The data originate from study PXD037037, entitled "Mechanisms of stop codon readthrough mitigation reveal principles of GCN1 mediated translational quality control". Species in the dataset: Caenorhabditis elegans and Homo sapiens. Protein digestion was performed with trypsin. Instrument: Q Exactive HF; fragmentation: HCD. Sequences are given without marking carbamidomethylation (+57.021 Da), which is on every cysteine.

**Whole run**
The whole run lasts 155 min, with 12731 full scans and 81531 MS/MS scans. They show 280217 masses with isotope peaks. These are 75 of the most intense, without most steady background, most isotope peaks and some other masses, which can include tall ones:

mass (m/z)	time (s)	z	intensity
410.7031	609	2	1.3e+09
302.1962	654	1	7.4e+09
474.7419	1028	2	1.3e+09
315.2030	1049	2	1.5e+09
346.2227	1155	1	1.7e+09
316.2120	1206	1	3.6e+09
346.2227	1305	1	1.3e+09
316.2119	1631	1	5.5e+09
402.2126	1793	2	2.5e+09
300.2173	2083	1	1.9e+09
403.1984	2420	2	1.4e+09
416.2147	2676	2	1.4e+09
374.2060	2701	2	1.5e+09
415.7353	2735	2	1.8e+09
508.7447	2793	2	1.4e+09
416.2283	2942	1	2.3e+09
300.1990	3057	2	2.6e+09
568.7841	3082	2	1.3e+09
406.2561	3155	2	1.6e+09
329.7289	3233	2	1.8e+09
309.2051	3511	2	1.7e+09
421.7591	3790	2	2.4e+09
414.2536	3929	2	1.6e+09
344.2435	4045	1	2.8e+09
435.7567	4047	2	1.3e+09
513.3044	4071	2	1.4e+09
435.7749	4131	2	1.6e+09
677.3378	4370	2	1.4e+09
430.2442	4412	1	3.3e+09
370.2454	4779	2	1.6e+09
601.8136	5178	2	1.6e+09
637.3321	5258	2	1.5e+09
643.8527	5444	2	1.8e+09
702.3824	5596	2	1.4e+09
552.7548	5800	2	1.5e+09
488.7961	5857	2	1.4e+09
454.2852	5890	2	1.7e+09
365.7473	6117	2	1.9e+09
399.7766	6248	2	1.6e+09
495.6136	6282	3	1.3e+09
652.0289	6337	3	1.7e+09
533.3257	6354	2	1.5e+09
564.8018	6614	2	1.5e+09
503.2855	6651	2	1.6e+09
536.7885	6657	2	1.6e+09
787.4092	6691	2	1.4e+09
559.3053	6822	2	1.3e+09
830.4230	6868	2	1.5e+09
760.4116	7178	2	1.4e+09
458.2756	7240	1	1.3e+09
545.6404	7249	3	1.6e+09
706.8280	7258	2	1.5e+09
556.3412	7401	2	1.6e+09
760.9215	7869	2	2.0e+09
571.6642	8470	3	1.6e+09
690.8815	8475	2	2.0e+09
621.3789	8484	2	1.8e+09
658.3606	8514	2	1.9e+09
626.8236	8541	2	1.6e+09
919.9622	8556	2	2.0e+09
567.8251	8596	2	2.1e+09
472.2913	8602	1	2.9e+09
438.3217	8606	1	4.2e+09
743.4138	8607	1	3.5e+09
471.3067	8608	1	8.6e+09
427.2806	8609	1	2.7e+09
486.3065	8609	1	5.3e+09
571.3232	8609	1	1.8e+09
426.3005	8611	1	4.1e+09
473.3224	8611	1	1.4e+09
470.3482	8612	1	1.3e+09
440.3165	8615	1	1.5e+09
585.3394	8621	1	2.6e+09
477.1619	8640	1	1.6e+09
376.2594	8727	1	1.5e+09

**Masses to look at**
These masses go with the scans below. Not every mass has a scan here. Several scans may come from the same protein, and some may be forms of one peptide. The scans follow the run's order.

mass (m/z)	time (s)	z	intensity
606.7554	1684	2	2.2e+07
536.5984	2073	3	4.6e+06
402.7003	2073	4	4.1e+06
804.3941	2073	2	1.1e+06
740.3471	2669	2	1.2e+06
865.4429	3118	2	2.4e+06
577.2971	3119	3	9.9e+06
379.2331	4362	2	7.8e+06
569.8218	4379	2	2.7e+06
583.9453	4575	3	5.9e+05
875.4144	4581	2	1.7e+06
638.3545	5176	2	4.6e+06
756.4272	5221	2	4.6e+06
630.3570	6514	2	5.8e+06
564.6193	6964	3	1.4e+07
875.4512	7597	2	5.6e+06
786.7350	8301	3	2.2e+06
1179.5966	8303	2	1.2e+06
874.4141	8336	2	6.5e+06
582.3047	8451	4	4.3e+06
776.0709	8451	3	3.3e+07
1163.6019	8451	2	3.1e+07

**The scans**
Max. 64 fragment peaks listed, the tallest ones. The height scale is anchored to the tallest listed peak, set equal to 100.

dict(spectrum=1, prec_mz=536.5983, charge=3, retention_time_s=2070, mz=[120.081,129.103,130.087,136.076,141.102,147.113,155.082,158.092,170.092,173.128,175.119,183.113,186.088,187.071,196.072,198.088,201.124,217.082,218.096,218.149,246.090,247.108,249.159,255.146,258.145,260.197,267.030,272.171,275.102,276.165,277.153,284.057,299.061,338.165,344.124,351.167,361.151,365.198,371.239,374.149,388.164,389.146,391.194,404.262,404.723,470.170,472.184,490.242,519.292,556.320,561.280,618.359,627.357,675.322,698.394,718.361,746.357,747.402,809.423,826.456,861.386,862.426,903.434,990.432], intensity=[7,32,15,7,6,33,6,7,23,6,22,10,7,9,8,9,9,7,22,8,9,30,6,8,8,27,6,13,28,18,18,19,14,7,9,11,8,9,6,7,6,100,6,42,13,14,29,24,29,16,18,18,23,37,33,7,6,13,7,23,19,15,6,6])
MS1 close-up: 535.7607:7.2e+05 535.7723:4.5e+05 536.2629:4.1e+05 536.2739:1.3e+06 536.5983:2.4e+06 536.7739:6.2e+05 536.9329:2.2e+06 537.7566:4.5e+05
Candidates, best first:
  ARFDANADEVDTRK, very high
Protein: NADH dehydrogenase [ubiquinone] 1 beta subcomplex subunit 9 (C16A3.5, Q18036)
Matched peaks:
* 120.081 = immonium F
* 129.103 = y(1)-H2O
* 130.087 = y(1)-NH3
* 147.113 = y(1)
* 338.165 = b(6)^2+
* 365.198 = y(6)-H2O^2+
* 404.262 = y(3)
* 490.242 = b(4)
* 519.292 = y(4)
* 561.280 = b(5)
* 618.359 = y(5)
* 675.322 = b(6)
* 718.361 = a(7)
* 746.357 = b(7)
* 747.402 = y(6)
* 861.386 = b(8)
* 862.426 = y(7)
* 990.432 = b(9)

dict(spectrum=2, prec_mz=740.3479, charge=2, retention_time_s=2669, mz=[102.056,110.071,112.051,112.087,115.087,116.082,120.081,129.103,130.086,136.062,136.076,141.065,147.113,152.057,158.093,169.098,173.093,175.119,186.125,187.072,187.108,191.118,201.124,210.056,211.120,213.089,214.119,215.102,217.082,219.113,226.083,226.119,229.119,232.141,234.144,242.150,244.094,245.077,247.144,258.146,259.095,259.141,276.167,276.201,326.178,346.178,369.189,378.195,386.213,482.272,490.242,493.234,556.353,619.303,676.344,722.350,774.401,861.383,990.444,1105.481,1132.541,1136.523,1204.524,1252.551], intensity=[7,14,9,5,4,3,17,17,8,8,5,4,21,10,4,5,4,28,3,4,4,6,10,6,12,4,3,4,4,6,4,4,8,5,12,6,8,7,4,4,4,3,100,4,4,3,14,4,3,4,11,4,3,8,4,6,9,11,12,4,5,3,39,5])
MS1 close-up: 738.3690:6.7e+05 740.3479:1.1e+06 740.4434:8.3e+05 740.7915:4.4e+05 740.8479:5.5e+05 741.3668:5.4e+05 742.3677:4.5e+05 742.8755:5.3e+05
Against scan 1, the neutral mass is about 128.09 Da lighter. The peaks in common include that scan's b(4), b(8) and b(9). Shifted by that mass: scan 1's y(3) to 276.167 (y(2) here), y(6) to 619.303 (y(5) here).
Candidates, best first:
  ARFDANADEVDTR, very high
Protein: NADH dehydrogenase [ubiquinone] 1 beta subcomplex subunit 9 (C16A3.5, Q18036)
Matched peaks:
* 102.056 = immonium E
* 112.087 = immonium R-NH3
* 120.081 = immonium F
* 158.093 = y(1)-NH3
* 175.119 = y(1)
* 187.072 = internal-DA
* 187.108 = internal-VD-CO
* 201.124 = internal-EV-CO
* 211.120 = b(2)-NH3
* 215.102 = internal-VD
* 217.082 = internal-DT
* 229.119 = internal-EV
* 245.077 = internal-DE
* 259.141 = y(2)-NH3
* 276.167 = y(2)
* 490.242 = b(4)
* 619.303 = y(5)
* 861.383 = b(8)
* 990.444 = b(9)
* 1105.481 = y(10)
* 1204.524 = b(11)
* 1252.551 = y(11)

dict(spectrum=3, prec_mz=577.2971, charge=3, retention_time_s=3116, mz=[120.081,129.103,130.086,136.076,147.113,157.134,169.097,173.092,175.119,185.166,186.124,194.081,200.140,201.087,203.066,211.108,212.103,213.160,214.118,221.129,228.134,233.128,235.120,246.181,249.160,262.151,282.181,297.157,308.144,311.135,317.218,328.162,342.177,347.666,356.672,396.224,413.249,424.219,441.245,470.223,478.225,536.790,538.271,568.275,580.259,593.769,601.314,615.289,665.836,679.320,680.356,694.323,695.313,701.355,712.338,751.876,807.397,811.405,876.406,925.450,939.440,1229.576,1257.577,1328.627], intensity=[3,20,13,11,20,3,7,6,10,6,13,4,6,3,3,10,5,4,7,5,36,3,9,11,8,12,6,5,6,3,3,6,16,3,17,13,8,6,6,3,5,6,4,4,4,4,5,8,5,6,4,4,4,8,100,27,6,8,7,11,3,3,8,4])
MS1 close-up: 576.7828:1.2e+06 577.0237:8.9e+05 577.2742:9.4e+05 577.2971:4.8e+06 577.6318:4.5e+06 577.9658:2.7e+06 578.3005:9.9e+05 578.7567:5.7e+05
Candidates, best first:
  VQTAEEIRDEGNAAVK, very high
Protein: UNC-45 (unc-45, G5EG62)
Matched peaks:
* 129.103 = y(1)-H2O
* 130.086 = y(1)-NH3
* 147.113 = y(1)
* 200.140 = a(2)
* 211.108 = b(2)-NH3
* 228.134 = b(2)
* 246.181 = y(2)
* 317.218 = y(3)
* 536.790 = y(10)^2+
* 601.314 = y(11)^2+
* 665.836 = y(12)^2+
* 701.355 = y(13)^2+
* 751.876 = y(14)^2+
* 807.397 = y(15)-NH3^2+

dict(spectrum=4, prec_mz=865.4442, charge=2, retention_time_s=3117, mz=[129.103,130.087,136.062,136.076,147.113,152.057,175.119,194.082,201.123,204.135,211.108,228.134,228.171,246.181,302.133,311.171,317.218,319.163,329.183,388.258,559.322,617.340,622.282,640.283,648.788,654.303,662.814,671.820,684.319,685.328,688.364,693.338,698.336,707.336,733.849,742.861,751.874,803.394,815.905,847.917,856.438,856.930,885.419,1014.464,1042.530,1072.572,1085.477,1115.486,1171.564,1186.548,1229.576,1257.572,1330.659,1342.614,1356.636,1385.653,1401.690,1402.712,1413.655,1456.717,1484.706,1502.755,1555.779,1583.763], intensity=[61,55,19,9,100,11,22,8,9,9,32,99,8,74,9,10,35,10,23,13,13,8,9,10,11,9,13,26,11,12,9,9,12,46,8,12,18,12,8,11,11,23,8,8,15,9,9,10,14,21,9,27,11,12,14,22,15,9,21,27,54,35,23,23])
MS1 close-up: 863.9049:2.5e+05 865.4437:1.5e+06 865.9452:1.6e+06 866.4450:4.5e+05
The same neutral mass as scan 3, in a different charge state and at about the same time. The peaks in common include scan 3's b(2), y(1), y(2), y(3) and y(14)^2+.
Candidates, best first:
  VQTAEEIRDEGNAAVK, very high
Protein: UNC-45 (unc-45, G5EG62)
Matched peaks:
* 129.103 = y(1)-H2O
* 130.087 = y(1)-NH3
* 147.113 = y(1)
* 211.108 = b(2)-NH3
* 228.134 = b(2)
* 228.171 = y(2)-H2O
* 246.181 = y(2)
* 302.133 = internal-TAE
* 311.171 = b(3)-H2O
* 317.218 = y(3)
* 329.183 = b(3)
* 388.258 = y(4)
* 559.322 = y(6)
* 640.283 = b(6)-H2O
* 662.814 = b(12)-H2O^2+
* 671.820 = b(12)^2+
* 688.364 = y(7)
* 698.336 = b(13)-H2O^2+
* 707.336 = b(13)^2+
* 733.849 = b(14)-H2O^2+
* 742.861 = b(14)^2+
* 751.874 = y(14)^2+
* 803.394 = y(8)
* 815.905 = y(15)^2+
* 856.438 = prec-H2O^2+
* 856.930 = prec-NH3^2+
* 1042.530 = b(9)
* 1072.572 = y(10)
* 1171.564 = b(10)
* 1330.659 = y(12)
* 1342.614 = b(12)
* 1401.690 = y(13)
* 1413.655 = b(13)
* 1484.706 = b(14)
* 1502.755 = y(14)
* 1555.779 = a(15)
* 1583.763 = b(15)

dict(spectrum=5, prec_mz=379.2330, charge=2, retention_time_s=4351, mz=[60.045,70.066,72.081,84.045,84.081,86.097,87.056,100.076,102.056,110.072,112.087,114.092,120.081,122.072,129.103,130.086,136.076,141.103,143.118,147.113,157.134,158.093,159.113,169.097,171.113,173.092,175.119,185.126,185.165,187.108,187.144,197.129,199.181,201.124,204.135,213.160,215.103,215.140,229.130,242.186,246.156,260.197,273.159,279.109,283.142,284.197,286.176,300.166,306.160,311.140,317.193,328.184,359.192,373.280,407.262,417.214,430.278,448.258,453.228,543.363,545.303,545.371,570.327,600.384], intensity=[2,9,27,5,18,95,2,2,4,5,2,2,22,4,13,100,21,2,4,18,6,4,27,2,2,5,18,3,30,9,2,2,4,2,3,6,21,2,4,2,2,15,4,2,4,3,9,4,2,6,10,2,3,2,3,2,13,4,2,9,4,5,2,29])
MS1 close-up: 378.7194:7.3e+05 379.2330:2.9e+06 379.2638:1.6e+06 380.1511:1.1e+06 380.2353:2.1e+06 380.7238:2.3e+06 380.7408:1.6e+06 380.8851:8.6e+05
Candidates, best first:
  VDLIAAR, high
Protein: Aminopeptidase (CELE_Y67D8C.9, H2L0M5)
Matched peaks:
* 72.081 = immonium V
* 86.097 = immonium L/I
* 112.087 = immonium R-NH3
* 158.093 = y(1)-NH3
* 175.119 = y(1)
* 187.108 = a(2)
* 215.103 = b(2)
* 229.130 = y(2)-NH3
* 246.156 = y(2)
* 300.166 = y(3)-NH3
* 317.193 = y(3)
* 328.184 = b(3)
* 430.278 = y(4)
* 543.363 = y(5)

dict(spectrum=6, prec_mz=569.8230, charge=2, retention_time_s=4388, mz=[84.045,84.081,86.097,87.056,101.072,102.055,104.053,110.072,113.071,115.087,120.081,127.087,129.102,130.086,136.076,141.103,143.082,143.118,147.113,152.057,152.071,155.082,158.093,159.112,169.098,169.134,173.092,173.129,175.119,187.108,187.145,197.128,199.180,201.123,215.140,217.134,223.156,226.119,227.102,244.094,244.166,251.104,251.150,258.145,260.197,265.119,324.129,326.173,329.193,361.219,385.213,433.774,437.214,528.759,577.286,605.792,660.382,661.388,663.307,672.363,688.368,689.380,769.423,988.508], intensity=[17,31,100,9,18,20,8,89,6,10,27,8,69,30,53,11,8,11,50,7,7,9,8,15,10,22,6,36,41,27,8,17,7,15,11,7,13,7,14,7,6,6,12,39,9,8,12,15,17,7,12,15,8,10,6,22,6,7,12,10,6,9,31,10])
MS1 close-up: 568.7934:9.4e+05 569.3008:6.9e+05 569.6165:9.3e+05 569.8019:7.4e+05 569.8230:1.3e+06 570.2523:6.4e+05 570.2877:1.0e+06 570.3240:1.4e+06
Candidates, best first: not identified

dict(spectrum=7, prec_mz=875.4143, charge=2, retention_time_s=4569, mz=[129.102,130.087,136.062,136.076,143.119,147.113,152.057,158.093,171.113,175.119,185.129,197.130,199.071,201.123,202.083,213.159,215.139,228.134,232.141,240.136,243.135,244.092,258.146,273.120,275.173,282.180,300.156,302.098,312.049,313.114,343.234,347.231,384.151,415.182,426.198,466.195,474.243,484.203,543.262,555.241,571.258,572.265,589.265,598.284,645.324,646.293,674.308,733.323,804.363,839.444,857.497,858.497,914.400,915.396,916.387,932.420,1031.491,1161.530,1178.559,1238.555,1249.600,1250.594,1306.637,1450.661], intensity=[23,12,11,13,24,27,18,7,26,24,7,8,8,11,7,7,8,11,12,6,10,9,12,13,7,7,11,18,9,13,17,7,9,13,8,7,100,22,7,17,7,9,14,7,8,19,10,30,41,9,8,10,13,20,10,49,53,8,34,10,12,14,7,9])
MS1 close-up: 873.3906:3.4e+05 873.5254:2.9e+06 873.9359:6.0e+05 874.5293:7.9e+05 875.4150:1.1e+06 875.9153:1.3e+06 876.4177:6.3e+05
Candidates, best first:
  GLESNAFVQASGN(+0.98)GANGR, very high
Protein: Histone H1.4 (hil-4, O17536)
Matched peaks:
* 143.119 = a(2)
* 158.093 = y(1)-NH3
* 171.113 = b(2)
* 175.119 = y(1)
* 202.083 = internal-SN
* 215.139 = internal-LE-CO
* 228.134 = internal-VQ
* 232.141 = y(2)
* 243.135 = internal-LE
* 244.092 = internal-N(+0.98)GA
* 273.120 = internal-SNA
* 300.156 = b(3)
* 474.243 = y(5)
* 484.203 = b(5)-NH3
* 555.241 = b(6)-NH3
* 572.265 = b(6)
* 589.265 = y(6)
* 646.293 = y(7)
* 733.323 = y(8)
* 804.363 = y(9)
* 914.400 = y(10)-H2O
* 915.396 = y(10)-NH3
* 932.420 = y(10)
* 1031.491 = y(11)
* 1161.530 = y(12)-NH3
* 1178.559 = y(12)
* 1249.600 = y(13)
* 1250.594 = y(13) M+1
* 1450.661 = y(15)

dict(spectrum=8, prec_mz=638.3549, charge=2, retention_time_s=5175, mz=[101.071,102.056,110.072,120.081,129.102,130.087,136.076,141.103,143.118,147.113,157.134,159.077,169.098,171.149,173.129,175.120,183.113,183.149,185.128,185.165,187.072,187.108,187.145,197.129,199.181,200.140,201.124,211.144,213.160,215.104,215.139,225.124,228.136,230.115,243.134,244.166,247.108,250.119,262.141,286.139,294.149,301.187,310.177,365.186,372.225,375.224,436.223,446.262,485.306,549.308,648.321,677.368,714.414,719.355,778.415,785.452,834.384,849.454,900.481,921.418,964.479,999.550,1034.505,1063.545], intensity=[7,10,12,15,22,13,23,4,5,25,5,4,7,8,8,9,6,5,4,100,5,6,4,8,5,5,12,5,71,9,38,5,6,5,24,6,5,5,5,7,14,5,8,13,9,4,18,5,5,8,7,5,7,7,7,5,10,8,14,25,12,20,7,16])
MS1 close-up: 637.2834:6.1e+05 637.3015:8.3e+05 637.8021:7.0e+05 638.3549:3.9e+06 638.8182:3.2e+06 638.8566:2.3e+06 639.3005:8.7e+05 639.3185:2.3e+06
Candidates, best first:
  IVVDATQLAAM(+15.99)K, very high
Protein: 26S proteasome non-ATPase regulatory subunit 6 (rpn-7, Q20585)
Matched peaks:
* 101.071 = immonium Q
* 129.102 = y(1)-H2O
* 130.087 = y(1)-NH3
* 147.113 = y(1)
* 157.134 = internal-LA-CO
* 159.077 = internal-DA-CO
* 185.128 = internal-LA
* 185.165 = a(2)
* 187.072 = internal-DA
* 187.108 = internal-VD-CO
* 213.160 = b(2)
* 215.104 = internal-VD
* 230.115 = internal-TQ
* 286.139 = internal-VDA
* 294.149 = y(2)
* 301.187 = y(3)-CH4SO
* 365.186 = y(3)
* 372.225 = y(4)-CH4SO
* 436.223 = y(4)
* 485.306 = y(5)-CH4SO
* 549.308 = y(5)
* 677.368 = y(6)
* 714.414 = y(7)-CH4SO
* 778.415 = y(7)
* 785.452 = y(8)-CH4SO
* 849.454 = y(8)
* 900.481 = y(9)-CH4SO
* 964.479 = y(9)
* 999.550 = y(10)-CH4SO
* 1063.545 = y(10)

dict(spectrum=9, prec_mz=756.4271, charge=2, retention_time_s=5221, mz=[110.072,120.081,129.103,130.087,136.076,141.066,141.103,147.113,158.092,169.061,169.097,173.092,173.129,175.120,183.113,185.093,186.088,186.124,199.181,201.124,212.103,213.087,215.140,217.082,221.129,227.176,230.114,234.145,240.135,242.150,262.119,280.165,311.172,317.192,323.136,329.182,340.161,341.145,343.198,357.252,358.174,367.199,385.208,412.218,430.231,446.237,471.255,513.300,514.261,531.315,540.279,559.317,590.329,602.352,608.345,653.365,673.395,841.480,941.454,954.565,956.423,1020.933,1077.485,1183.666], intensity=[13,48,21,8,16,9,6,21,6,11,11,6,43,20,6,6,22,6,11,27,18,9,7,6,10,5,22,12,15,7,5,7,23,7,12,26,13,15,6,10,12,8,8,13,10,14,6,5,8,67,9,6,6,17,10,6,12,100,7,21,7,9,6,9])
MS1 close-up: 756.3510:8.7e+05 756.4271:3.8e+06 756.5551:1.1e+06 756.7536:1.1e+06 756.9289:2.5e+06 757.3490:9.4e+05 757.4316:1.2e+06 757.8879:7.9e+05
Candidates, best first:
  SIQTQLPAAAPTVSK, very high
Protein: NADH dehydrogenase [ubiquinone] 1 beta subcomplex subunit 9 (C16A3.5, Q18036)
Matched peaks:
* 129.103 = y(1)-H2O
* 130.087 = y(1)-NH3
* 141.103 = internal-PA-CO
* 147.113 = y(1)
* 169.097 = internal-PA
* 173.129 = a(2)
* 183.113 = b(2)-H2O
* 201.124 = b(2)
* 212.103 = internal-QT-H2O
* 230.114 = internal-QT
* 234.145 = y(2)
* 240.135 = internal-PAA
* 242.150 = internal-IQ
* 311.172 = b(3)-H2O
* 329.182 = b(3)
* 340.161 = internal-QTQ-H2O
* 343.198 = internal-IQT
* 358.174 = internal-QTQ
* 385.208 = internal-PTVS
* 412.218 = b(4)-H2O
* 430.231 = b(4)
* 471.255 = internal-IQTQ
* 513.300 = y(5)-H2O
* 531.315 = y(5)
* 540.279 = b(5)-H2O
* 602.352 = y(6)
* 653.365 = b(6)-H2O
* 673.395 = y(7)
* 841.480 = y(9)
* 954.565 = y(10)
* 1183.666 = y(12)

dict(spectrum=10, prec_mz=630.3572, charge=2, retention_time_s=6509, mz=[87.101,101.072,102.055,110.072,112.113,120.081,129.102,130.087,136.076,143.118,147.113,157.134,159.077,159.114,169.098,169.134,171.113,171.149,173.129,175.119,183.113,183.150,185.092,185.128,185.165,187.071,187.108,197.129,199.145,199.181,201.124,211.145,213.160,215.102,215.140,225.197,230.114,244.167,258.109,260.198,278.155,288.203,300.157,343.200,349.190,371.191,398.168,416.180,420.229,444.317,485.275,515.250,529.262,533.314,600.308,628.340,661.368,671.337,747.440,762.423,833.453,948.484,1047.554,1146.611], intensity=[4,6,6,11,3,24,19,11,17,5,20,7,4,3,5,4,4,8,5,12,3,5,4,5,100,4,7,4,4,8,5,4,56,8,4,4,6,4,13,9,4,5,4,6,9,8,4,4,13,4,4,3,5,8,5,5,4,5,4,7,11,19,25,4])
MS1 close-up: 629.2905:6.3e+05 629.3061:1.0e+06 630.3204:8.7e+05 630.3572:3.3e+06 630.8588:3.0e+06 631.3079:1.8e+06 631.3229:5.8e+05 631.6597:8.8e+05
Compared with scan 8, this peptide measures about 16.00 Da lighter. Recurring here: that scan's b(2) and y(1). Moved by the same mass: that scan's y(2) to 278.155, y(3) to 349.190, y(4) to 420.229, y(5) to 533.314, y(6) to 661.368.
Candidates, best first:
  IVVDATQLAAMK, very high
Protein: 26S proteasome non-ATPase regulatory subunit 6 (rpn-7, Q20585)
Matched peaks:
* 101.072 = immonium Q
* 129.102 = y(1)-H2O
* 130.087 = y(1)-NH3
* 147.113 = y(1)
* 157.134 = internal-LA-CO
* 159.077 = internal-DA-CO
* 171.149 = internal-VV-CO
* 185.128 = internal-LA
* 185.165 = a(2)
* 187.071 = internal-DA
* 187.108 = internal-VD-CO
* 199.145 = internal-VV
* 213.160 = b(2)
* 215.102 = internal-VD
* 230.114 = internal-TQ
* 278.155 = y(2)
* 343.200 = internal-TQL
* 349.190 = y(3)
* 416.180 = internal-DATQ
* 420.229 = y(4)
* 533.314 = y(5)
* 661.368 = y(6)
* 762.423 = y(7)
* 833.453 = y(8)
* 948.484 = y(9)
* 1047.554 = y(10)
* 1146.611 = y(11)

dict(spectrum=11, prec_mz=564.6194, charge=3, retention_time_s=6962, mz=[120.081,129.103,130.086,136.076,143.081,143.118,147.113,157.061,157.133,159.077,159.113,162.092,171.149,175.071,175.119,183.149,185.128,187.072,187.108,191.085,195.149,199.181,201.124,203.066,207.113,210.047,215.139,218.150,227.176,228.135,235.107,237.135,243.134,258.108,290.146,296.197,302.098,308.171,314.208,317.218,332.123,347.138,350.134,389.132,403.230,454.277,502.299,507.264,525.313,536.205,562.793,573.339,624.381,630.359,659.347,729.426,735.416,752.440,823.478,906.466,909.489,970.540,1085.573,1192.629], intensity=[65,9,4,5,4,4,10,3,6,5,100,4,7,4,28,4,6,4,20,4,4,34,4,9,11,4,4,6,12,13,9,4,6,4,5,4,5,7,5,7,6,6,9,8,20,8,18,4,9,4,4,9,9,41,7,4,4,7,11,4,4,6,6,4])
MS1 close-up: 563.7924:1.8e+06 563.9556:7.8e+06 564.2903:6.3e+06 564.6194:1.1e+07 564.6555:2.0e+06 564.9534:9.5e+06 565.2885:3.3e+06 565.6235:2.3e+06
Candidates, best first:
  SVFSDADFAQVAHVAK, very high
Protein: Uncharacterized protein C26F1.3 (C26F1.3, Q18232)
Matched peaks:
* 120.081 = immonium F
* 129.103 = y(1)-H2O
* 130.086 = y(1)-NH3
* 147.113 = y(1)
* 159.077 = internal-DA-CO
* 159.113 = y(3)^2+
* 175.071 = internal-SD-CO
* 187.072 = internal-DA
* 187.108 = b(2)
* 201.124 = y(2)-NH3
* 203.066 = internal-SD
* 207.113 = internal-FS-CO
* 218.150 = y(2)
* 228.135 = internal-QV
* 235.107 = internal-FS
* 237.135 = internal-HV
* 302.098 = internal-DAD
* 308.171 = internal-VAH
* 317.218 = y(3)
* 332.123 = internal-FSD-H2O
* 350.134 = internal-FSD
* 389.132 = internal-SDAD
* 454.277 = y(4)
* 525.313 = y(5)
* 624.381 = y(6)
* 735.416 = y(7)-NH3
* 752.440 = y(7)
* 823.478 = y(8)
* 970.540 = y(9)
* 1085.573 = y(10)

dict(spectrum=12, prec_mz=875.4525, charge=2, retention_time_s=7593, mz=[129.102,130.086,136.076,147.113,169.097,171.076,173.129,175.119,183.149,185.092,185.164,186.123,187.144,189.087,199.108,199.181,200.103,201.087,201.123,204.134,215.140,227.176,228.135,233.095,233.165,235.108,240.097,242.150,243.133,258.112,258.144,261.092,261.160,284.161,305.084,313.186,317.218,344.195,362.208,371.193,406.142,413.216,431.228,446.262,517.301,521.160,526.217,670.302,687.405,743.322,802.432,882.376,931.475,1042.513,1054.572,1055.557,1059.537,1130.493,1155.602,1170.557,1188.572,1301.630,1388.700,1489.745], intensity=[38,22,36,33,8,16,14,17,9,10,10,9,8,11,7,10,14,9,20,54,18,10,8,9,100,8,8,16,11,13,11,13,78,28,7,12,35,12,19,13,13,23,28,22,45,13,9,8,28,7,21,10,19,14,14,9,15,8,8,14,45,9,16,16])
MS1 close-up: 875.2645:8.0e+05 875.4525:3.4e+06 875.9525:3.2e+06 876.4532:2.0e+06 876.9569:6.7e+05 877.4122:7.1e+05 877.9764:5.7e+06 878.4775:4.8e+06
Candidates, best first:
  FLTSIEQEDGIAEIGK, very high
Protein: Uncharacterized protein C26F1.3 (C26F1.3, Q18232)
Matched peaks:
* 129.102 = y(1)-H2O
* 130.086 = y(1)-NH3
* 147.113 = y(1)
* 171.076 = internal-TS-H2O
* 173.129 = internal-SI-CO
* 186.123 = y(2)-H2O
* 187.144 = internal-LT-CO
* 189.087 = internal-TS
* 201.087 = internal-AE
* 201.123 = internal-SI
* 204.134 = y(2)
* 215.140 = internal-LT
* 233.165 = a(2)
* 242.150 = internal-GIA
* 243.133 = internal-IE
* 261.160 = b(2)
* 317.218 = y(3)
* 344.195 = b(3)-H2O
* 362.208 = b(3)
* 371.193 = internal-IEQ
* 431.228 = b(4)-H2O
* 446.262 = y(4)
* 517.301 = y(5)
* 687.405 = y(7)
* 802.432 = y(8)
* 931.475 = y(9)
* 1042.513 = y(10)-NH3
* 1059.537 = y(10)
* 1170.557 = y(11)-H2O
* 1188.572 = y(11)
* 1388.700 = y(13)
* 1489.745 = y(14)

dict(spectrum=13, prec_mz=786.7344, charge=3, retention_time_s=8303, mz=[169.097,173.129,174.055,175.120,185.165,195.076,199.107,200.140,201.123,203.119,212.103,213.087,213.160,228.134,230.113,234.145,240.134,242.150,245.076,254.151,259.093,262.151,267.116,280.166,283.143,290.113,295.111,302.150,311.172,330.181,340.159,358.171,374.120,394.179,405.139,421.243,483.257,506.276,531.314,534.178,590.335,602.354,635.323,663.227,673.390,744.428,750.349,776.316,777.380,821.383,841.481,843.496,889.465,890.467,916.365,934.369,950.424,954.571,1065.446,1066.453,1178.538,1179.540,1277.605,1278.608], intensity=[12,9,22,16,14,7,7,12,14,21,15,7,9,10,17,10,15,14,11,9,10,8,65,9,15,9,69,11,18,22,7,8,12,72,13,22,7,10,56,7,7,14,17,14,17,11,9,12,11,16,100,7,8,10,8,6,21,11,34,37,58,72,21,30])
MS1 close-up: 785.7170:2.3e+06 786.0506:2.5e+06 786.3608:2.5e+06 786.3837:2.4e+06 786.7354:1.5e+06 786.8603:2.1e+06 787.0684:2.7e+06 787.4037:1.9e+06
Compared with scan 9, this peptide measures about 846.34 Da heavier. Recurring here: that scan's y(2), y(5), y(6), y(7), y(9) and y(10).
Candidates, best first:
  AW(+31.99)DEEIASIQTQLPAAAPTVSK, high
Protein: NADH dehydrogenase [ubiquinone] 1 beta subcomplex subunit 9 (C16A3.5, Q18036)
Matched peaks:
* 234.145 = y(2)
* 240.134 = internal-PAA
* 290.113 = b(2)
* 311.172 = internal-PAAA
* 358.171 = internal-QTQ
* 374.120 = internal-DEE
* 405.139 = b(3)
* 421.243 = y(9)^2+
* 531.314 = y(5)
* 534.178 = b(4)
* 602.354 = y(6)
* 663.227 = b(5)
* 673.390 = y(7)
* 744.428 = y(8)
* 776.316 = b(6)
* 841.481 = y(9)
* 916.365 = b(8)-H2O
* 934.369 = b(8)
* 954.571 = y(10)

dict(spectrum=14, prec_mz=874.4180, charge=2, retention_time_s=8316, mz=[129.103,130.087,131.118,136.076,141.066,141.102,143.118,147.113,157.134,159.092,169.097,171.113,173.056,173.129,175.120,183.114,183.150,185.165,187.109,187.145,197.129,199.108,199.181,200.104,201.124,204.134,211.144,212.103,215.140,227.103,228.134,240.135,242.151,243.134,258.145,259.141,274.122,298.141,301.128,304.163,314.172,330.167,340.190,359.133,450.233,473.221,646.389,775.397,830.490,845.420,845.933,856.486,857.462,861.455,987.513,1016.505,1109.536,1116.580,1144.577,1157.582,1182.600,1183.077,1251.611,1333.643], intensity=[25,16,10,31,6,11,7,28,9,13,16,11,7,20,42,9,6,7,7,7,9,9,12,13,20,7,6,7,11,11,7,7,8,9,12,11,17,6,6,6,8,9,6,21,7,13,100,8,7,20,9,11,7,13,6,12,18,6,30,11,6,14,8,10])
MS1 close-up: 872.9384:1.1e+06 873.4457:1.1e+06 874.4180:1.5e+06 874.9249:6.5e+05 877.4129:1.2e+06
Candidates, best first: unassigned

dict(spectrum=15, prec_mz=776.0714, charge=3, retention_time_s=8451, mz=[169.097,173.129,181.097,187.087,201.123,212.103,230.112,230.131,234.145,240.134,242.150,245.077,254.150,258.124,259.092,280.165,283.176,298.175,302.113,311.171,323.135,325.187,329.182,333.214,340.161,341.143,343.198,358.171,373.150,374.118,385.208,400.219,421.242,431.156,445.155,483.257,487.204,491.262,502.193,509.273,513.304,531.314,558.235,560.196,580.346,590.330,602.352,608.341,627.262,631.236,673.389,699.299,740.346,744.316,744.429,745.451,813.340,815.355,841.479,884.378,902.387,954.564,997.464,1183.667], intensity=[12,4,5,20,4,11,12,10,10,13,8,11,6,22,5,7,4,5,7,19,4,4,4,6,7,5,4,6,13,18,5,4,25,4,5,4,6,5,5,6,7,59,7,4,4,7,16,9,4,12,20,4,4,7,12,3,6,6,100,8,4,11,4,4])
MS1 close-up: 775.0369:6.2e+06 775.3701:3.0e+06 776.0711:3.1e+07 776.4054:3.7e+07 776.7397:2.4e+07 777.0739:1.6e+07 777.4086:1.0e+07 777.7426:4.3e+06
Compared with scan 13, the neutral mass is about 31.99 Da lighter. The peaks in common include scan 13's y(2), y(5), y(6), y(7), y(8), y(9), y(9)^2+ and y(10). Moved by the same mass: scan 13's b(2) to 258.124, b(3) to 373.150, b(4) to 502.193, b(5) to 631.236, b(6) to 744.316.
Candidates, best first:
  AWDEEIASIQTQLPAAAPTVSK, very high
Protein: NADH dehydrogenase [ubiquinone] 1 beta subcomplex subunit 9 (C16A3.5, Q18036)
Matched peaks:
* 169.097 = internal-PA
* 173.129 = internal-SI-CO
* 201.123 = internal-SI
* 212.103 = internal-QT-H2O
* 230.112 = internal-QT
* 230.131 = a(2)
* 234.145 = y(2)
* 240.134 = internal-PAA
* 242.150 = internal-IQ
* 245.077 = internal-DE
* 258.124 = b(2)
* 259.092 = internal-EE
* 280.165 = internal-PTV-H2O
* 298.175 = internal-PTV
* 302.113 = internal-WD
* 311.171 = internal-PAAA
* 325.187 = internal-IQT-H2O
* 329.182 = internal-SIQ
* 333.214 = y(3)
* 340.161 = internal-QTQ-H2O
* 343.198 = internal-IQT
* 358.171 = internal-QTQ
* 373.150 = b(3)
* 374.118 = internal-DEE
* 385.208 = internal-PTVS
* 400.219 = internal-ASIQ
* 421.242 = y(9)^2+
* 431.156 = internal-WDE
* 487.204 = internal-DEEI
* 502.193 = b(4)
* 509.273 = internal-PAAAPT
* 513.304 = y(5)-H2O
* 531.314 = y(5)
* 560.196 = internal-WDEE
* 602.352 = y(6)
* 631.236 = b(5)
* 673.389 = y(7)
* 744.316 = b(6)
* 744.429 = y(8)
* 815.355 = b(7)
* 841.479 = y(9)
* 884.378 = b(8)-H2O
* 902.387 = b(8)
* 954.564 = y(10)
* 997.464 = b(9)-H2O
* 1183.667 = y(12)

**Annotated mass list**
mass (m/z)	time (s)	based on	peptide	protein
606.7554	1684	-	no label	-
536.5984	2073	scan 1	ARFDANADEVDTRK	C16A3.5
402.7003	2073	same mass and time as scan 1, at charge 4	ARFDANADEVDTRK	C16A3.5
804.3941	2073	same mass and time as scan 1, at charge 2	ARFDANADEVDTRK	C16A3.5
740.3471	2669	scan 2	ARFDANADEVDTR	C16A3.5
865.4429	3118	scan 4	VQTAEEIRDEGNAAVK	unc-45
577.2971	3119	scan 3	VQTAEEIRDEGNAAVK	unc-45
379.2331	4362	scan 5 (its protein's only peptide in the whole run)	VDLIAAR	Aminopeptidase (H2L0M5) (rests on one peptide)
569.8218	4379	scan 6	no label	-
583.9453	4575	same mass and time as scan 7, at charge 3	GLESNAFVQASGN(+0.98)GANGR	hil-4
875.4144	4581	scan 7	GLESNAFVQASGN(+0.98)GANGR	hil-4
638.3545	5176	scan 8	IVVDATQLAAM(+15.99)K	rpn-7
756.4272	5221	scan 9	SIQTQLPAAAPTVSK	C16A3.5
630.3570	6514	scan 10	IVVDATQLAAMK	rpn-7
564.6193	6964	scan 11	SVFSDADFAQVAHVAK	C26F1.3
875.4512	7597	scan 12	FLTSIEQEDGIAEIGK	C26F1.3
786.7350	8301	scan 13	AW(+31.99)DEEIASIQTQLPAAAPTVSK	C16A3.5
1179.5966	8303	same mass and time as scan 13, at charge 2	AW(+31.99)DEEIASIQTQLPAAAPTVSK	C16A3.5
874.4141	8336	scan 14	no label	-
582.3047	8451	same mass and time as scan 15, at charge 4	AWDEEIASIQTQLPAAAPTVSK	C16A3.5
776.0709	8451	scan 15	AWDEEIASIQTQLPAAAPTVSK	C16A3.5
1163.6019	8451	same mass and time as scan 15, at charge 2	AWDEEIASIQTQLPAAAPTVSK	C16A3.5

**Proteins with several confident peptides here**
- Scans 1, 2, 9, 13 and 15: 4 peptides of NADH dehydrogenase [ubiquinone] 1 beta subcomplex subunit 9 (C16A3.5, Q18036). These scans cover residues 49-62 and 142-163 of its 163 residues.
- Scans 11 and 12: 2 peptides of Uncharacterized protein C26F1.3 (C26F1.3, Q18232). These scans cover residues 9-24 and 160-175 of its 186 residues.